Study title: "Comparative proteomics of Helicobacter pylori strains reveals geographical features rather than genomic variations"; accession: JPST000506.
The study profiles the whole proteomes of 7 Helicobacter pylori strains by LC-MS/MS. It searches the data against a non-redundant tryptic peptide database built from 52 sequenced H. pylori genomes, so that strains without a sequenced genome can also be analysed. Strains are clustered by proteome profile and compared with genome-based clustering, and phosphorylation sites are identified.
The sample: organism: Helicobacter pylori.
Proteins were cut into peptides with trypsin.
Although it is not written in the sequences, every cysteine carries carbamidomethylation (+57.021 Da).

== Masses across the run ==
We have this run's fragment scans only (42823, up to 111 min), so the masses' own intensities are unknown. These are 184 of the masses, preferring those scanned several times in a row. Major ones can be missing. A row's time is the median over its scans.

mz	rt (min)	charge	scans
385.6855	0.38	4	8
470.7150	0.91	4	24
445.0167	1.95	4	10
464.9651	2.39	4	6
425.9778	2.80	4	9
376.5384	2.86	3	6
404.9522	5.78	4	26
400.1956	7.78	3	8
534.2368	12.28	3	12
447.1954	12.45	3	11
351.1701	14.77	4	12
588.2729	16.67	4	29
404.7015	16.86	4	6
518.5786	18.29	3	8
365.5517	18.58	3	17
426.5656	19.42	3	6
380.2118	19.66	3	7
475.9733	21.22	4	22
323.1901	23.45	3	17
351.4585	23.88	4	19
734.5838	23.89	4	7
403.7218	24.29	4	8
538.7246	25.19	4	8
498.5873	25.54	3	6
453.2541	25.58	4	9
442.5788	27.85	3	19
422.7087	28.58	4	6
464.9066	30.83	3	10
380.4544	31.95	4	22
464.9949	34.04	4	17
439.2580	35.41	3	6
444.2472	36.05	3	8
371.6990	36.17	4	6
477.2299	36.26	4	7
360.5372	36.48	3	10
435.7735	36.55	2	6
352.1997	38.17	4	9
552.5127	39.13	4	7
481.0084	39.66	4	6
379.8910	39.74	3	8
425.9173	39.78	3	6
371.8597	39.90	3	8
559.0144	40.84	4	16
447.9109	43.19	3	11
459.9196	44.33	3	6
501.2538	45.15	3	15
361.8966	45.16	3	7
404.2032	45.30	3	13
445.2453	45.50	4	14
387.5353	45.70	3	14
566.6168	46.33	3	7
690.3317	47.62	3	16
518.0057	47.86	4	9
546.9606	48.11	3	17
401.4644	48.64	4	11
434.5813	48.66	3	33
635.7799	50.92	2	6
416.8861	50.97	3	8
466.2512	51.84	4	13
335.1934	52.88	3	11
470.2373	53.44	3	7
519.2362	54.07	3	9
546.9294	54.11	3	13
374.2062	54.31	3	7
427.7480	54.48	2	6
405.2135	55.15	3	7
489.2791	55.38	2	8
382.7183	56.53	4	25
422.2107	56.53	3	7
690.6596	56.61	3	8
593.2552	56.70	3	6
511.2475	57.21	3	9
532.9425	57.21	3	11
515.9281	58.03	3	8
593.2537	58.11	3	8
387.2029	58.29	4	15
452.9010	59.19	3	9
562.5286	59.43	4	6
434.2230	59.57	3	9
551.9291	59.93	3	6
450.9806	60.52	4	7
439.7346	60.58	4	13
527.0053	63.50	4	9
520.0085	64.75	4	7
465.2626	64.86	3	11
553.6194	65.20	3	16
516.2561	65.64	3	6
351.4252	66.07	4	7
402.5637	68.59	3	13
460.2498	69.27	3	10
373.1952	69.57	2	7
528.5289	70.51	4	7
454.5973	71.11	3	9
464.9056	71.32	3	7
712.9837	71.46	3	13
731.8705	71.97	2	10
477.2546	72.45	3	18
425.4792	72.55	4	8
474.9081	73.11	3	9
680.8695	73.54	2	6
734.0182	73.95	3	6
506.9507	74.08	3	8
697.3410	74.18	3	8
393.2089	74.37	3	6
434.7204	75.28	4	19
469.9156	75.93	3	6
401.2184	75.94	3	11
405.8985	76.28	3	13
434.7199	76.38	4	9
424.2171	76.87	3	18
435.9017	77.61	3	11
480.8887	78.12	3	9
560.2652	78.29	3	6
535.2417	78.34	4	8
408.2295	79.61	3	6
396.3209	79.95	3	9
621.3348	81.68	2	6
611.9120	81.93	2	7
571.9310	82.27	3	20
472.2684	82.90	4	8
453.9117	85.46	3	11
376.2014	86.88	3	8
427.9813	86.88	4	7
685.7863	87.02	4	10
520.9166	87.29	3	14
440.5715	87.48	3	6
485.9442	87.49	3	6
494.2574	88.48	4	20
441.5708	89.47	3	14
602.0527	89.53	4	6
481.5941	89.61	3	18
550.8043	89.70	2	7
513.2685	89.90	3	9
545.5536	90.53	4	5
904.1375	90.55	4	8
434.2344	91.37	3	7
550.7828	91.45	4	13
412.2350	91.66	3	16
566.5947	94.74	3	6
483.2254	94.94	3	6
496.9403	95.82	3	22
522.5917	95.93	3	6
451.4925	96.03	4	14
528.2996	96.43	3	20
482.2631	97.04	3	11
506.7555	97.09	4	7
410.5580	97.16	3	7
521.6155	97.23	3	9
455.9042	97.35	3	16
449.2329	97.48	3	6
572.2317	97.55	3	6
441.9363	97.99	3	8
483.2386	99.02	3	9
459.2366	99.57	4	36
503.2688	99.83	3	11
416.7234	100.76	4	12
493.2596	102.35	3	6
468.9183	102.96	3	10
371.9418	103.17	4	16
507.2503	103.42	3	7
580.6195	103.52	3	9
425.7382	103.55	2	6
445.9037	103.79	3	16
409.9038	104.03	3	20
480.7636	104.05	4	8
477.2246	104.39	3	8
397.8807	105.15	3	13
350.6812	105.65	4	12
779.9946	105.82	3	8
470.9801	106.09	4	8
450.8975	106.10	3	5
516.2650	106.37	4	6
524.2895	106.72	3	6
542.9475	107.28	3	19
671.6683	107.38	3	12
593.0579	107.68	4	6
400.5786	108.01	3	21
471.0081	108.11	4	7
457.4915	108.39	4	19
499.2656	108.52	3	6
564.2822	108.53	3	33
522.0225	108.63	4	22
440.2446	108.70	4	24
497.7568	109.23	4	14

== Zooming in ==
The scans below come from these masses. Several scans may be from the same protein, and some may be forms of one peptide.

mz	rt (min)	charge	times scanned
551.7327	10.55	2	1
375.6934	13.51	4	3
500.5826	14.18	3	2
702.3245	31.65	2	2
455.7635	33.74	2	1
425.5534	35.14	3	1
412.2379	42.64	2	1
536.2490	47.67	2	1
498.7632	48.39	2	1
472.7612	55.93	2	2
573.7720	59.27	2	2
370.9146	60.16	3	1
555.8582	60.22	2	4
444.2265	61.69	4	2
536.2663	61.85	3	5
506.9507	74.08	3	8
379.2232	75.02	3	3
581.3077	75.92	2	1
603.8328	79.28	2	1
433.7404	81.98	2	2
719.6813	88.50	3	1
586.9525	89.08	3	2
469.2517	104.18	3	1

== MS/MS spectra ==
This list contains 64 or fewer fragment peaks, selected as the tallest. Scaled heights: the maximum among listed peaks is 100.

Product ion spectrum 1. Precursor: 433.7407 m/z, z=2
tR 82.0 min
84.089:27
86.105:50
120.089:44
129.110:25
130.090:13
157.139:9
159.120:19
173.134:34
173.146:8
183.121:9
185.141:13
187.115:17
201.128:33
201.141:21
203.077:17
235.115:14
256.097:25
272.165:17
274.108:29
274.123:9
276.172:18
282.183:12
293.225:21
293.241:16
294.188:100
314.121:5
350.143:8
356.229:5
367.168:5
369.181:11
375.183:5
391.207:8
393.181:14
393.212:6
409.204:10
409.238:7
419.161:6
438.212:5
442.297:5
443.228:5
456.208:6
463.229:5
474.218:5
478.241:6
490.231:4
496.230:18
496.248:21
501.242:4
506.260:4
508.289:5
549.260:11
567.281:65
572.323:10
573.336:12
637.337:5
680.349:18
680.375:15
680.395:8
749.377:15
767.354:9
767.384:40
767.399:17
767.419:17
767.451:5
Peak annotations: 294.19 (y2); 409.20 (y3); 496.25 (y4); 567.28 (y5); 680.35 (y6); 767.40 (y7); 276.17 (y2-18); 391.21 (y3-18); 478.24 (y4-18); 549.26 (y5-18); 749.38 (y7-18); 282.18 (b3-18)
Peptide: VSLASDFK 99%
From: Urease accessory protein UreE (ureE, A0A1Q9JC52)

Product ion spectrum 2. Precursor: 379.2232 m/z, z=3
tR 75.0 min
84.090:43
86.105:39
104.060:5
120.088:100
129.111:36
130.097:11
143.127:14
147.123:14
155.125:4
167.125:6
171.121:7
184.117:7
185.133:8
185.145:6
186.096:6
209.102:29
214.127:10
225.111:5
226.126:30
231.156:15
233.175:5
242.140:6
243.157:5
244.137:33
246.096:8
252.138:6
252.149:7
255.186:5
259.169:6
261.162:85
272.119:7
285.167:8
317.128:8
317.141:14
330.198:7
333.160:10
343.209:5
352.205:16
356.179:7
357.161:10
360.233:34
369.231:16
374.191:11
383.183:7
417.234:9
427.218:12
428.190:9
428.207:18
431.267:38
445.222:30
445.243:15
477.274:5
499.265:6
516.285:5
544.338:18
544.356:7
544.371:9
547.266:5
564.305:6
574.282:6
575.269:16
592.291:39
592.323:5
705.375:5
Peak annotations: 431.27 (y4); 544.34 (y5); 374.19 (b3); 445.22 (b4); 592.29 (b5); 705.38 (b6); 356.18 (b3-18); 357.16 (b3-17); 427.22 (b4-18); 428.19 (b4-17); 574.28 (b5-18); 575.27 (b5-17); 317.13 (MNA internal)
Peptide: KMNAFLAVNK 90%
From: Cytosol aminopeptidase (pepA, O25294)

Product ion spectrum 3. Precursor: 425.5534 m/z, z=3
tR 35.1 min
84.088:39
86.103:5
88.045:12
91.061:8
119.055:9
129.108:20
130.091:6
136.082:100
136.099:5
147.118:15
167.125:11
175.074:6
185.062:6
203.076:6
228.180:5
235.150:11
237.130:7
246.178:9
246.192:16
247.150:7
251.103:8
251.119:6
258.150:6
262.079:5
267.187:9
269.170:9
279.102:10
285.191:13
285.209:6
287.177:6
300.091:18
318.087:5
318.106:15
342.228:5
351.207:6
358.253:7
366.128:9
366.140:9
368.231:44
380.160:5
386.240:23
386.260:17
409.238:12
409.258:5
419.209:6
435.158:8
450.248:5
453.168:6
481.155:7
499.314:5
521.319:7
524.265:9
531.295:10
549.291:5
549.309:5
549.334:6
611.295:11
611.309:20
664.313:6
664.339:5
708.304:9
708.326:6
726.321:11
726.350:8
Peak annotations: 246.18 (y2); 409.24 (y3); 524.27 (y4); 611.31 (y5); 726.32 (y6); 285.19 (b3); 386.24 (b4); 549.31 (b5); 664.34 (b6); 708.33 (y6-18); 368.23 (b4-18); 531.30 (b5-18); 366.13 (YDS internal); 481.16 (YDSD internal)
Peptide: KGVTYDSDYVK 99%
From: NADPH flavin oxidoreductase (frxA, V5SID4)

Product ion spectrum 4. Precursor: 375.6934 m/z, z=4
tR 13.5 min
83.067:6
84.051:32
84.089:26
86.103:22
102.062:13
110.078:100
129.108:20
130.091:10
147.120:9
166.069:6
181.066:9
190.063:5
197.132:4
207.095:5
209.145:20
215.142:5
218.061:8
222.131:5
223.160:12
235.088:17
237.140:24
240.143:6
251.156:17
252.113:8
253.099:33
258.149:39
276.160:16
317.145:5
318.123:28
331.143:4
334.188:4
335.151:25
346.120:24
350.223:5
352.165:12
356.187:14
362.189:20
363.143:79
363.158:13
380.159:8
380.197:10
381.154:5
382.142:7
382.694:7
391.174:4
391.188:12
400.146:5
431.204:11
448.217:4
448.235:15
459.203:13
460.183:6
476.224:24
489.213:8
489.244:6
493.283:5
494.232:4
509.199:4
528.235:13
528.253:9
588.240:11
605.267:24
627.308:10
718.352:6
Peak annotations: 276.16 (y2); 391.19 (y3); 528.24 (y4); 627.31 (y5); 382.69 (y6^2); 381.15 (b3); 494.23 (b4); 258.15 (y2-18); 363.14 (b3-18); 476.22 (b4-18); 605.27 (b5-18); 718.35 (b6-18); 350.22 (IHV internal); 352.17 (VHD internal); 380.20 (HLE internal); 493.28 (HLEI internal)
Peptide: ENHLEIHVHDEK 99%
From: Cytosol aminopeptidase (pepA, O25294)

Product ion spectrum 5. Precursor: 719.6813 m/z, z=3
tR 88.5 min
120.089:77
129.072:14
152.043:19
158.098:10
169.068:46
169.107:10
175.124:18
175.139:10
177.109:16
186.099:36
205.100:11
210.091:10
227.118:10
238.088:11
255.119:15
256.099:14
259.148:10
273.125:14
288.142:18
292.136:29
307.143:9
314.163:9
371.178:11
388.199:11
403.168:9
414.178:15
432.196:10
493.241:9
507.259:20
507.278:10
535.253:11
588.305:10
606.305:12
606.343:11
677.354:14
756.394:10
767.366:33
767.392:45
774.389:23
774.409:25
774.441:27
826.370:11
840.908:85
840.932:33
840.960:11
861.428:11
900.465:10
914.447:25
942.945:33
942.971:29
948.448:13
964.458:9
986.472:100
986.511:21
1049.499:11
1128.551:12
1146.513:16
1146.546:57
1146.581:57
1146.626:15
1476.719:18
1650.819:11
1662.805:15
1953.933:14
Peak annotations: 507.26 (y5); 677.35 (y7); 774.41 (y8); 861.43 (y9); 1146.58 (y12); 1476.72 (y15); 767.39 (y16^2); 840.91 (y17^2); 914.45 (y18^2); 942.97 (y19^2); 986.47 (y20^2); 1650.82 (b17); 588.31 (y6-18); 756.39 (y8-18); 1128.55 (y12-18); 1662.81 (y17-18); 1953.93 (y20-18); 767.37 (b16-18^2)
Peptide: GQSGFFGSSRPTSSPAVSSGTR 99%
From: UPF0323 lipoprotein HP_0232 (HP_0232, O25018)

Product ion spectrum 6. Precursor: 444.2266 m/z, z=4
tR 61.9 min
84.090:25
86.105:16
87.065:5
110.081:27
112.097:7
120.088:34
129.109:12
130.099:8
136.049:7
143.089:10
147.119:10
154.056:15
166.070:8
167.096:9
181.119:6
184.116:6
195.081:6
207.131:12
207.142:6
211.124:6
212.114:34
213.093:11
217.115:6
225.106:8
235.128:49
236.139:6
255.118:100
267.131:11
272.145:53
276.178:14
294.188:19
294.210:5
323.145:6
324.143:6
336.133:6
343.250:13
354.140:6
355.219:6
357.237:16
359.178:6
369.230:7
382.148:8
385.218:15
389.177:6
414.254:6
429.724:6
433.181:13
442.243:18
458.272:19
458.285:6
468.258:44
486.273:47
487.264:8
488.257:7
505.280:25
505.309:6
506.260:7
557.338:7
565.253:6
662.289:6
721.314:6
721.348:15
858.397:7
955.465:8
Peak annotations: 505.28 (y4); 721.35 (y6); 858.40 (y7); 955.47 (y8); 385.22 (b3); 486.27 (b4); 487.26 (y4-18); 488.26 (y4-17); 468.26 (b4-18); 235.13 (b4-17^2); 458.27 (a4); 354.14 (HSE internal); 662.29 (PHSEPN internal)
Peptide: DRLTVSM(+15.99)PHSEPNFK 90%
From: Urease accessory protein UreE (ureE, A0A1Q9JC52)

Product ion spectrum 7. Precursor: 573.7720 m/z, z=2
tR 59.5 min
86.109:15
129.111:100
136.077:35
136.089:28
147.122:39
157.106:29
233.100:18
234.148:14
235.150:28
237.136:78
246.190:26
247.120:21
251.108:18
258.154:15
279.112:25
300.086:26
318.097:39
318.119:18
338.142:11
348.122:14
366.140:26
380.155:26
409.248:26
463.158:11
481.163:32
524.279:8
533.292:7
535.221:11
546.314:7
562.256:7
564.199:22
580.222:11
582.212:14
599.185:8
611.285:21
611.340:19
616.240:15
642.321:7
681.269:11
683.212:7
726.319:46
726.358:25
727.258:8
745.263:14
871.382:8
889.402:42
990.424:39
Peak annotations: 409.25 (y3); 524.28 (y4); 726.32 (y6); 889.40 (y7); 990.42 (y8); 871.38 (y7-18); 136.08 (imm Y)
Peptide: GVTYDSDYVK 99%
From: NADPH flavin oxidoreductase (frxA, V5SID4)

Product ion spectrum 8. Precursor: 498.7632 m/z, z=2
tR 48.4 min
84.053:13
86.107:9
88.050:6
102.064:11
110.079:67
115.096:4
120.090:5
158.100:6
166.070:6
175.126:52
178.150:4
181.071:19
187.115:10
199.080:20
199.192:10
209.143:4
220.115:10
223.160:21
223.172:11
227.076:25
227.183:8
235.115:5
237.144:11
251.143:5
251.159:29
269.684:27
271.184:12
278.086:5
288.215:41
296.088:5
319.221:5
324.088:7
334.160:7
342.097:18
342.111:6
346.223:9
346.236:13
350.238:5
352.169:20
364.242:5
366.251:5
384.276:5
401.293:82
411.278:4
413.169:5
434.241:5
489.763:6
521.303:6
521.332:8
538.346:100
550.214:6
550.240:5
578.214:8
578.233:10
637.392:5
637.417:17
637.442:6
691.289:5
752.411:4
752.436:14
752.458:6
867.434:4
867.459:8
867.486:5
Peak annotations: 401.29 (y3); 538.35 (y4); 637.42 (y5); 752.44 (y6); 867.46 (y7); 434.24 (y7^2); 342.10 (b3-18); 578.21 (b5-18); 489.76 (precursor-18^2)
Peptide: EDDVHLLR 99%
From: Cytosol aminopeptidase (pepA, O25294)

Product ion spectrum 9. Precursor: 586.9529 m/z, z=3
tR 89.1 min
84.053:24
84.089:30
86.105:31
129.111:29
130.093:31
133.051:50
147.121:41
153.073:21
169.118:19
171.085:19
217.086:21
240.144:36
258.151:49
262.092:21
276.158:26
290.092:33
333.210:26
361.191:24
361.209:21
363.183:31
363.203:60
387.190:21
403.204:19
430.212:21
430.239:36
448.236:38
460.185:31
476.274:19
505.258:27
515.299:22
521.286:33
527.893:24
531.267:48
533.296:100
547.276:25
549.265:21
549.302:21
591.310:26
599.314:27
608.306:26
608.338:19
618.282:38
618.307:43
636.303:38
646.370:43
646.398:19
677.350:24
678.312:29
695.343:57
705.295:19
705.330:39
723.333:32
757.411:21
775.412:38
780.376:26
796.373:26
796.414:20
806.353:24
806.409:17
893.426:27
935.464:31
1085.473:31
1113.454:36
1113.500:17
Peak annotations: 276.16 (y2); 363.18 (y3); 476.27 (y4); 533.30 (y5); 646.37 (y6); 775.41 (y7); 935.46 (y8); 361.19 (b3); 448.24 (b4); 549.27 (b5); 636.30 (b6); 723.33 (b7); 1113.45 (b10); 757.41 (y7-18); 430.21 (b4-18); 531.27 (b5-18); 618.31 (b6-18); 705.33 (b7-18); 129.11 (a1); 333.21 (a3); 695.34 (a7); 460.19 (CEIG internal)
Peptide: RGFSTSSTCEIGLSEK 99%
From: D-lactate dehydrogenase (cytochrome) (EGV97_01930, A0A4Y4XJH9)

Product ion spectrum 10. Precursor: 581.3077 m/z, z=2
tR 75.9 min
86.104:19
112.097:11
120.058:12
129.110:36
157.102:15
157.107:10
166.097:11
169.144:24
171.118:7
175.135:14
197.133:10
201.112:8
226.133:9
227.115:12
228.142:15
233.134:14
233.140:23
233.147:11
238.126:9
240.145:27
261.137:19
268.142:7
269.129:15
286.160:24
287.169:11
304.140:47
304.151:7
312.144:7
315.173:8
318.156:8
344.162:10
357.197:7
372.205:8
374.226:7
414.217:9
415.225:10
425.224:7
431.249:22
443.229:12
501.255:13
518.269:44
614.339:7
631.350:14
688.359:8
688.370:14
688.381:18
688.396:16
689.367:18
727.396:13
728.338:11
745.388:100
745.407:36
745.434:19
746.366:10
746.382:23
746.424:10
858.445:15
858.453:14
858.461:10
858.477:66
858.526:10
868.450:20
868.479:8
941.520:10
Peak annotations: 518.27 (y5); 631.35 (y6); 688.37 (y7); 745.39 (y8); 858.48 (y9); 157.11 (y1-18)
Peptide: GVM(+15.99)LGGLSGAQR 90%
From: Alanine dehydrogenase 1 (F7209_05935, A0ABD6HVY5)

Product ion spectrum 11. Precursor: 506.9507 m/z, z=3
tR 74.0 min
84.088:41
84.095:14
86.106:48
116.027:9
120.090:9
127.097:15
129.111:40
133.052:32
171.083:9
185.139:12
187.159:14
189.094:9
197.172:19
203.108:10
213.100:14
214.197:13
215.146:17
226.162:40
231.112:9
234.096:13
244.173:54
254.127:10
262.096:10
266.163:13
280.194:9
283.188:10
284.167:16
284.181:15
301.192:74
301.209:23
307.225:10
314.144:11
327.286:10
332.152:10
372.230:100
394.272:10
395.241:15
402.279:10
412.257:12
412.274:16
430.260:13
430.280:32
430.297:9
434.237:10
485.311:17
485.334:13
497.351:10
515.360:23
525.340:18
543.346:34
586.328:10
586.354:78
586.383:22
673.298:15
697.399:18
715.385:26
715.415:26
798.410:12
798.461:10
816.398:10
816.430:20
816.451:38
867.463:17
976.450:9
Peak annotations: 301.19 (y3); 372.23 (y4); 485.31 (y5); 586.35 (y6); 715.39 (y7); 816.45 (y8); 430.26 (b4); 543.35 (b5); 697.40 (y7-18); 412.26 (b4-18); 525.34 (b5-18)
Peptide: KITSICTETIAGPK 99%
From: Alanine dehydrogenase 1 (F7209_05935, A0ABD6HVY5)

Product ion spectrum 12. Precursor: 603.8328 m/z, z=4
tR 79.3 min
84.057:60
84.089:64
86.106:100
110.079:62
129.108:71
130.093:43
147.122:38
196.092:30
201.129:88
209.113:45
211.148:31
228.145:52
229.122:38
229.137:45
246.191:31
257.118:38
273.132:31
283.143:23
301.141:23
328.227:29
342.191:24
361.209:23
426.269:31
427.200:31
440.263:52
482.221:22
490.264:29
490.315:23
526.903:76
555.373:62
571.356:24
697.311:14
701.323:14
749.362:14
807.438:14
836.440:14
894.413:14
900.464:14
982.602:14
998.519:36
Peak annotations: no ion series assigned
Peptide: no peptide assigned

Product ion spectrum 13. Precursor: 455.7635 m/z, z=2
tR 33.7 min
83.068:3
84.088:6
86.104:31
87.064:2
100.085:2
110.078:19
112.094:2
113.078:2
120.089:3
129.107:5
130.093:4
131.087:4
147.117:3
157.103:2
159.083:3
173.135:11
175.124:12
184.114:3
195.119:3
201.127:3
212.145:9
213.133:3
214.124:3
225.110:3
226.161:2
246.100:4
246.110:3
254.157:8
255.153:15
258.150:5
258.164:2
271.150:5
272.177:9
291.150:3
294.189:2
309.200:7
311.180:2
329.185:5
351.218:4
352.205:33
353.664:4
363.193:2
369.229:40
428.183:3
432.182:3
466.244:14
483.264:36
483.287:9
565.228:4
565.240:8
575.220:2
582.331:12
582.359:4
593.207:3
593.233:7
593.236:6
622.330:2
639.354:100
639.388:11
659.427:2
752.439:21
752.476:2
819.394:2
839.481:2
Peak annotations: 272.18 (y2); 369.23 (y3); 483.26 (y4); 582.33 (y5); 752.44 (y7); 839.48 (y8); 329.19 (b4); 639.35 (b7); 351.22 (y3-18); 352.21 (y3-17); 466.24 (y4-17); 254.16 (b3-18); 311.18 (b4-18); 622.33 (b7-17); 201.13 (SL internal); 258.15 (SLG internal)
Peptide: ASLGVNPPR 99%
From: a variant or close relative of Cytosol aminopeptidase (pepA, O25294)

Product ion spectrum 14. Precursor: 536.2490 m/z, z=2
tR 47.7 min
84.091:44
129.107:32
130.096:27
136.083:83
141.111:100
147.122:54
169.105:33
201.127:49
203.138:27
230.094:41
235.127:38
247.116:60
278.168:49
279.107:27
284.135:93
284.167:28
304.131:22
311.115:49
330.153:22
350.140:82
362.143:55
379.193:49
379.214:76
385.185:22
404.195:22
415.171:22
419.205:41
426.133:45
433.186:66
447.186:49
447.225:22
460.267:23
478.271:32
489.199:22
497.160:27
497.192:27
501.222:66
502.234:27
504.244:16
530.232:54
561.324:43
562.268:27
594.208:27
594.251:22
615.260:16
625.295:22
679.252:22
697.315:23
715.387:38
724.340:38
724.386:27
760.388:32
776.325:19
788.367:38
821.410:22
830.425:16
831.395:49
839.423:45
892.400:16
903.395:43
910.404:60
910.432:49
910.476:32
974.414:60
Peak annotations: 478.27 (y4); 625.30 (y5); 788.37 (y6); 903.40 (y7); 974.41 (y8); 447.19 (b4); 460.27 (y4-18); 910.43 (y8-64); 776.33 (b7-18); 504.24 (precursor-64^2)
Peptide: PADYM(+15.99)VTMK 80%
From: Cytosol aminopeptidase (pepA, O25294), if the peptide is right

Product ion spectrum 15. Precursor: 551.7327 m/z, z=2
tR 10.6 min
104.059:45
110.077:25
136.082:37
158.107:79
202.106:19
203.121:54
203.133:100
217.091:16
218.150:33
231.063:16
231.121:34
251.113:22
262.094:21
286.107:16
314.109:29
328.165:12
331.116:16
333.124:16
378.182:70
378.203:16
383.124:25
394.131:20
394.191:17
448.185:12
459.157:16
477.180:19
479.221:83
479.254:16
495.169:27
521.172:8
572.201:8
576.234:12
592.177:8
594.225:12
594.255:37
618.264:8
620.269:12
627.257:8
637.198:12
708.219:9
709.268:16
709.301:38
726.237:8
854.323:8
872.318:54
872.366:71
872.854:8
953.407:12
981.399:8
Peak annotations: 218.15 (y2); 378.18 (y3); 479.22 (y4); 594.26 (y5); 709.27 (y6); 576.23 (y5-18); 854.32 (y7-18); 953.41 (y8-18); 203.12 (a2); 333.12 (TCA internal); 495.17 (YDDT internal)
Peptide: MVYDDTCAK 99%
From: Rhodanese (BB413_03105, A0A2A6XEB5)

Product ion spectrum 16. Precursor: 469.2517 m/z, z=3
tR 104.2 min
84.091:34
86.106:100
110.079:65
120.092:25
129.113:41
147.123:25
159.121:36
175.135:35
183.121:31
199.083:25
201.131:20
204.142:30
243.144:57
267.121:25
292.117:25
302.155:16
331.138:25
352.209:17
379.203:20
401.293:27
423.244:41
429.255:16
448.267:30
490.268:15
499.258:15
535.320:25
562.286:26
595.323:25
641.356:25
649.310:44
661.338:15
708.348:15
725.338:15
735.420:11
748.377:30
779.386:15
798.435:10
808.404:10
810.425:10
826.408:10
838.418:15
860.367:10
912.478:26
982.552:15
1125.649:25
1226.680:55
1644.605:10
Peak annotations: no ion series assigned
Peptide: no peptide assigned

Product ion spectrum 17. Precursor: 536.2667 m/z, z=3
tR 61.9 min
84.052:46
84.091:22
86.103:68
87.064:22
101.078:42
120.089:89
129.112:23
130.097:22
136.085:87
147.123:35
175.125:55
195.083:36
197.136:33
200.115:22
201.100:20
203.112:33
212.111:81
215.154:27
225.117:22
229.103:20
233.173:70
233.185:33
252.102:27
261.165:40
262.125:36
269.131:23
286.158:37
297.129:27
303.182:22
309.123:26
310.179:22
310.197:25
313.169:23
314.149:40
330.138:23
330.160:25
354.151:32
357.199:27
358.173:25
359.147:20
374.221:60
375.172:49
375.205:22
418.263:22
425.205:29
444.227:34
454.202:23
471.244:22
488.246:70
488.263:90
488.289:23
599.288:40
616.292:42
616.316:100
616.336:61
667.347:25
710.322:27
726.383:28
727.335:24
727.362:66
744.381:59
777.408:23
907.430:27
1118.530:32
Peak annotations: 303.18 (y2); 374.22 (y3); 488.26 (y4); 616.32 (y5); 744.38 (y6); 907.43 (y7); 1118.53 (y9); 261.17 (b2); 375.21 (b3); 286.16 (y2-17); 599.29 (y5-17); 727.36 (y6-17); 357.20 (b3-18); 358.17 (b3-17); 471.24 (b4-18); 314.15 (QNA internal); 375.17 (PNY internal)
Peptide: LFNNPNYQQNAQR 99%
From: UPF0323 lipoprotein HP_0232 (HP_0232, O25018) (or a close relative)

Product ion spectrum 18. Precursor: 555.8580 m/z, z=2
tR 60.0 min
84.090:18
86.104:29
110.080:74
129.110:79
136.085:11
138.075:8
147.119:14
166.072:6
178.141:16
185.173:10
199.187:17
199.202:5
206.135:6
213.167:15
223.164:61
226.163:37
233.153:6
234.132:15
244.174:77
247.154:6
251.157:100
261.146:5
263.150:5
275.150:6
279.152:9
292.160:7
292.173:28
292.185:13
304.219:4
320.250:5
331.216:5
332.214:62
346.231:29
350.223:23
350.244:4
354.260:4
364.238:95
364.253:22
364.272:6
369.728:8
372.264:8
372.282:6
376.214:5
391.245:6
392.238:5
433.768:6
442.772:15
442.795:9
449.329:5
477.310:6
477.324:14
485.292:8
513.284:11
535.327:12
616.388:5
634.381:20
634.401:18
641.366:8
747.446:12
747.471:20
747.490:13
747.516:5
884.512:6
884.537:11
Peak annotations: 372.26 (y3); 535.33 (y4); 634.40 (y5); 747.47 (y6); 884.54 (y7); 442.77 (y7^2); 364.24 (b3); 477.32 (b4); 346.23 (b3-18); 449.33 (a4)
Peptide: LIHLVYKPK 99%
From: Cytosol aminopeptidase (pepA, O25294)

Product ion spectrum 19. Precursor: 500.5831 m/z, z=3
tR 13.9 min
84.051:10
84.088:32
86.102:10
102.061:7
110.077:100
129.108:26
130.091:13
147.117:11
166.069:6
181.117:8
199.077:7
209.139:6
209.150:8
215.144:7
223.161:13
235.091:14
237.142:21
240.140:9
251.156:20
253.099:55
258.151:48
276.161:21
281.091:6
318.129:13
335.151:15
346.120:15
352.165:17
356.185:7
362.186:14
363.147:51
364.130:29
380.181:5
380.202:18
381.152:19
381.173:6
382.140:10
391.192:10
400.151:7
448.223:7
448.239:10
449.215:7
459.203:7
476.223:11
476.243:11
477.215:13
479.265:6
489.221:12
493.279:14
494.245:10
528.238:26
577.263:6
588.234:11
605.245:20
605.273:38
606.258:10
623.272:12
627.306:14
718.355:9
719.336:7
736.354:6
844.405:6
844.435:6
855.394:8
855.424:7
Same neutral mass as scan 4, in a different charge state and at about the same time. Shared peaks include that scan's b3, y2, y4 and y5.
Peak annotations: 276.16 (y2); 528.24 (y4); 627.31 (y5); 381.15 (b3); 494.25 (b4); 623.27 (b5); 736.35 (b6); 363.15 (b3-18); 364.13 (b3-17); 476.22 (b4-18); 477.22 (b4-17); 605.27 (b5-18); 606.26 (b5-17); 718.36 (b6-18); 719.34 (b6-17); 855.42 (b7-18); 489.22 (HVHD internal)
Peptide: ENHLEIHVHDEK 99%
From: Cytosol aminopeptidase (pepA, O25294)

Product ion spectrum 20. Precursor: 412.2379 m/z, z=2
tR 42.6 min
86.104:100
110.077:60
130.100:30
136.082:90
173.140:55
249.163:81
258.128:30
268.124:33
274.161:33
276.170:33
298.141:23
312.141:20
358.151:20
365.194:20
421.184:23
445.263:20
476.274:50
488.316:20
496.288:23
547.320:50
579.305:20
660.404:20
Peak annotations: no ion series assigned
Peptide: unidentified

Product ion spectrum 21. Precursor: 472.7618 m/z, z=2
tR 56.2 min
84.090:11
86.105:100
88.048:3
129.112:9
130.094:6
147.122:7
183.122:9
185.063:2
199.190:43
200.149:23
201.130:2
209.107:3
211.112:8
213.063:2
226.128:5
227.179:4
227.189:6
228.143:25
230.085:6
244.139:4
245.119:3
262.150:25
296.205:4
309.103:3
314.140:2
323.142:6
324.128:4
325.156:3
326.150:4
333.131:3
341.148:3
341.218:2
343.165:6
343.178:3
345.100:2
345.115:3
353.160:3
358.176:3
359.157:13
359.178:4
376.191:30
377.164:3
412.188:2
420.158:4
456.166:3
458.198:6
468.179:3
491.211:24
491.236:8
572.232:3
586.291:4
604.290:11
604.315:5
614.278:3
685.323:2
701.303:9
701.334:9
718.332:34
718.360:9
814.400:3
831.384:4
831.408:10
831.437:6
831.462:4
Peak annotations: 491.21 (y4); 604.29 (y5); 718.33 (y6); 831.41 (y7); 227.18 (b2); 341.22 (b3); 358.18 (y3-18); 359.16 (y3-17); 586.29 (y5-18); 701.30 (y6-17); 814.40 (y7-17); 345.10 (DND internal)
Peptide: ILNLDNDK 95%
From: Transcription elongation factor GreA (greA, A0A1A9GZR6)

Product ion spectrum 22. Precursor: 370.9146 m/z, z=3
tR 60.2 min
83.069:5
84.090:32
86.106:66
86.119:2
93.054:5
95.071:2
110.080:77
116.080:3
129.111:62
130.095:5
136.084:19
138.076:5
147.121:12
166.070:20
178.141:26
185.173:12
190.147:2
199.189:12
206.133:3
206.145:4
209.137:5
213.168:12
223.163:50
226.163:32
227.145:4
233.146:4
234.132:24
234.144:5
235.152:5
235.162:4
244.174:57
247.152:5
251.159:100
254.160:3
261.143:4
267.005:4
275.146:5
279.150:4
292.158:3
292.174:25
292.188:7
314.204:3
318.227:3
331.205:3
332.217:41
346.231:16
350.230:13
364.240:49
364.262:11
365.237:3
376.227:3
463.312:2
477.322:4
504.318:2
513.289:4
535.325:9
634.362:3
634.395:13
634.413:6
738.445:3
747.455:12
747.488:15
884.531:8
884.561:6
Same neutral mass as scan 18, in a different charge state and at about the same time. Recurring here: that scan's b3, b4, y4, y5, y6 and y7.
Peak annotations: 535.33 (y4); 634.40 (y5); 747.49 (y6); 884.53 (y7); 364.24 (b3); 477.32 (b4); 227.15 (y2-17); 346.23 (b3-18); 365.24 (precursor-17^3)
Peptide: LIHLVYKPK 85%
From: Cytosol aminopeptidase (pepA, O25294)

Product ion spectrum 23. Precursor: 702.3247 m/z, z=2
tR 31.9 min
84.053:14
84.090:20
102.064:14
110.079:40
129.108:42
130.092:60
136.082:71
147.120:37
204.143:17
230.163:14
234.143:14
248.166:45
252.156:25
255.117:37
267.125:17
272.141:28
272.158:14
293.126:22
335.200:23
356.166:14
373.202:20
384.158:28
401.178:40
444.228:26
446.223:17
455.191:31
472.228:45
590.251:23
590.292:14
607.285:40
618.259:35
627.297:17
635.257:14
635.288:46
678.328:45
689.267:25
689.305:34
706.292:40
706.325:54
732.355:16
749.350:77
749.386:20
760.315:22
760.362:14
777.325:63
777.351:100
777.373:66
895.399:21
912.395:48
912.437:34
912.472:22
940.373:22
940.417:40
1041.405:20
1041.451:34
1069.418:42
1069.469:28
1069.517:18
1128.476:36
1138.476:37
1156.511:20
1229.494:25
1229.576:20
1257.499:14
Peak annotations: 248.17 (y2); 335.20 (y3); 627.30 (y5); 272.14 (b2); 401.18 (b3); 635.29 (b5); 706.33 (b6); 777.35 (b7); 940.42 (b8); 1069.47 (b9); 1156.51 (b10); 446.22 (y4-18); 384.16 (b3-17); 455.19 (b4-17); 618.26 (b5-17); 689.31 (b6-17); 760.32 (b7-17); 1138.48 (b10-18); 607.29 (a5); 678.33 (a6)
Peptide: RDEAYAAYESTK 99%
From: 36 kDa antigen (HP_1488, P94851) (or a close relative)

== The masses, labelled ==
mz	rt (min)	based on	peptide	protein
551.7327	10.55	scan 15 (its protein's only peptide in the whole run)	MVYDDTCAK	Rhodanese (A0A2A6XEB5) (rests on one peptide)
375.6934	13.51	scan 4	ENHLEIHVHDEK	pepA
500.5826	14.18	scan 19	ENHLEIHVHDEK	pepA
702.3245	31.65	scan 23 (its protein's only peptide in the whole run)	RDEAYAAYESTK	HP_1488 (or a close relative) (rests on one peptide)
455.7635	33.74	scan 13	ASLGVNPPR	a variant or close relative of pepA
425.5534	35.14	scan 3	KGVTYDSDYVK	frxA
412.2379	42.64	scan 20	unlabelled	-
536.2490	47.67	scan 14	PADYM(+15.99)VTMK (uncertain)	pepA, if the peptide is right
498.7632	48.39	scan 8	EDDVHLLR	pepA
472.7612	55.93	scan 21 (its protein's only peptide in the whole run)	ILNLDNDK	greA (rests on one peptide)
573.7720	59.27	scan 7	GVTYDSDYVK	frxA
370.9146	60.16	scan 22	LIHLVYKPK	pepA
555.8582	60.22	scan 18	LIHLVYKPK	pepA
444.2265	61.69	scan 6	DRLTVSM(+15.99)PHSEPNFK	ureE
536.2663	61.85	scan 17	LFNNPNYQQNAQR	HP_0232 (or a close relative)
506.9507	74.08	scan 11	KITSICTETIAGPK	Alanine dehydrogenase 1 (A0ABD6HVY5)
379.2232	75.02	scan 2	KMNAFLAVNK	pepA
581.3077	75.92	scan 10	GVM(+15.99)LGGLSGAQR	Alanine dehydrogenase 1 (A0ABD6HVY5)
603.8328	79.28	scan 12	unlabelled	-
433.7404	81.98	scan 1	VSLASDFK	ureE
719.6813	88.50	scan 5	GQSGFFGSSRPTSSPAVSSGTR	HP_0232
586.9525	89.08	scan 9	RGFSTSSTCEIGLSEK	D-lactate dehydrogenase (cytochrome) (A0A4Y4XJH9)
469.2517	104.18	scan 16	unlabelled	-

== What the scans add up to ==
- Scans 1 and 6: 2 peptides of Urease accessory protein UreE (ureE, A0A1Q9JC52). These scans cover residues 147-169 of its 173 residues.
- Scans 2, 4, 8, 13, 18, 19 and 22: 5 peptides of Cytosol aminopeptidase (pepA, O25294) or of its close relatives. Scan 14 may belong here too.
- Scans 3 and 7: 2 peptides of NADPH flavin oxidoreductase (frxA, V5SID4). These scans cover residues 87-97 of its 218 residues.
- Scans 5 and 17: 2 peptides of UPF0323 lipoprotein HP_0232 (HP_0232, O25018). These scans cover residues 147-159 and 190-211 of its 215 residues. 1 of the peptides could also come from a close relative.
- Scans 10 and 11: 2 peptides of Alanine dehydrogenase 1 (F7209_05935, A0ABD6HVY5). These scans cover residues 109-122 and 160-171 of its 380 residues.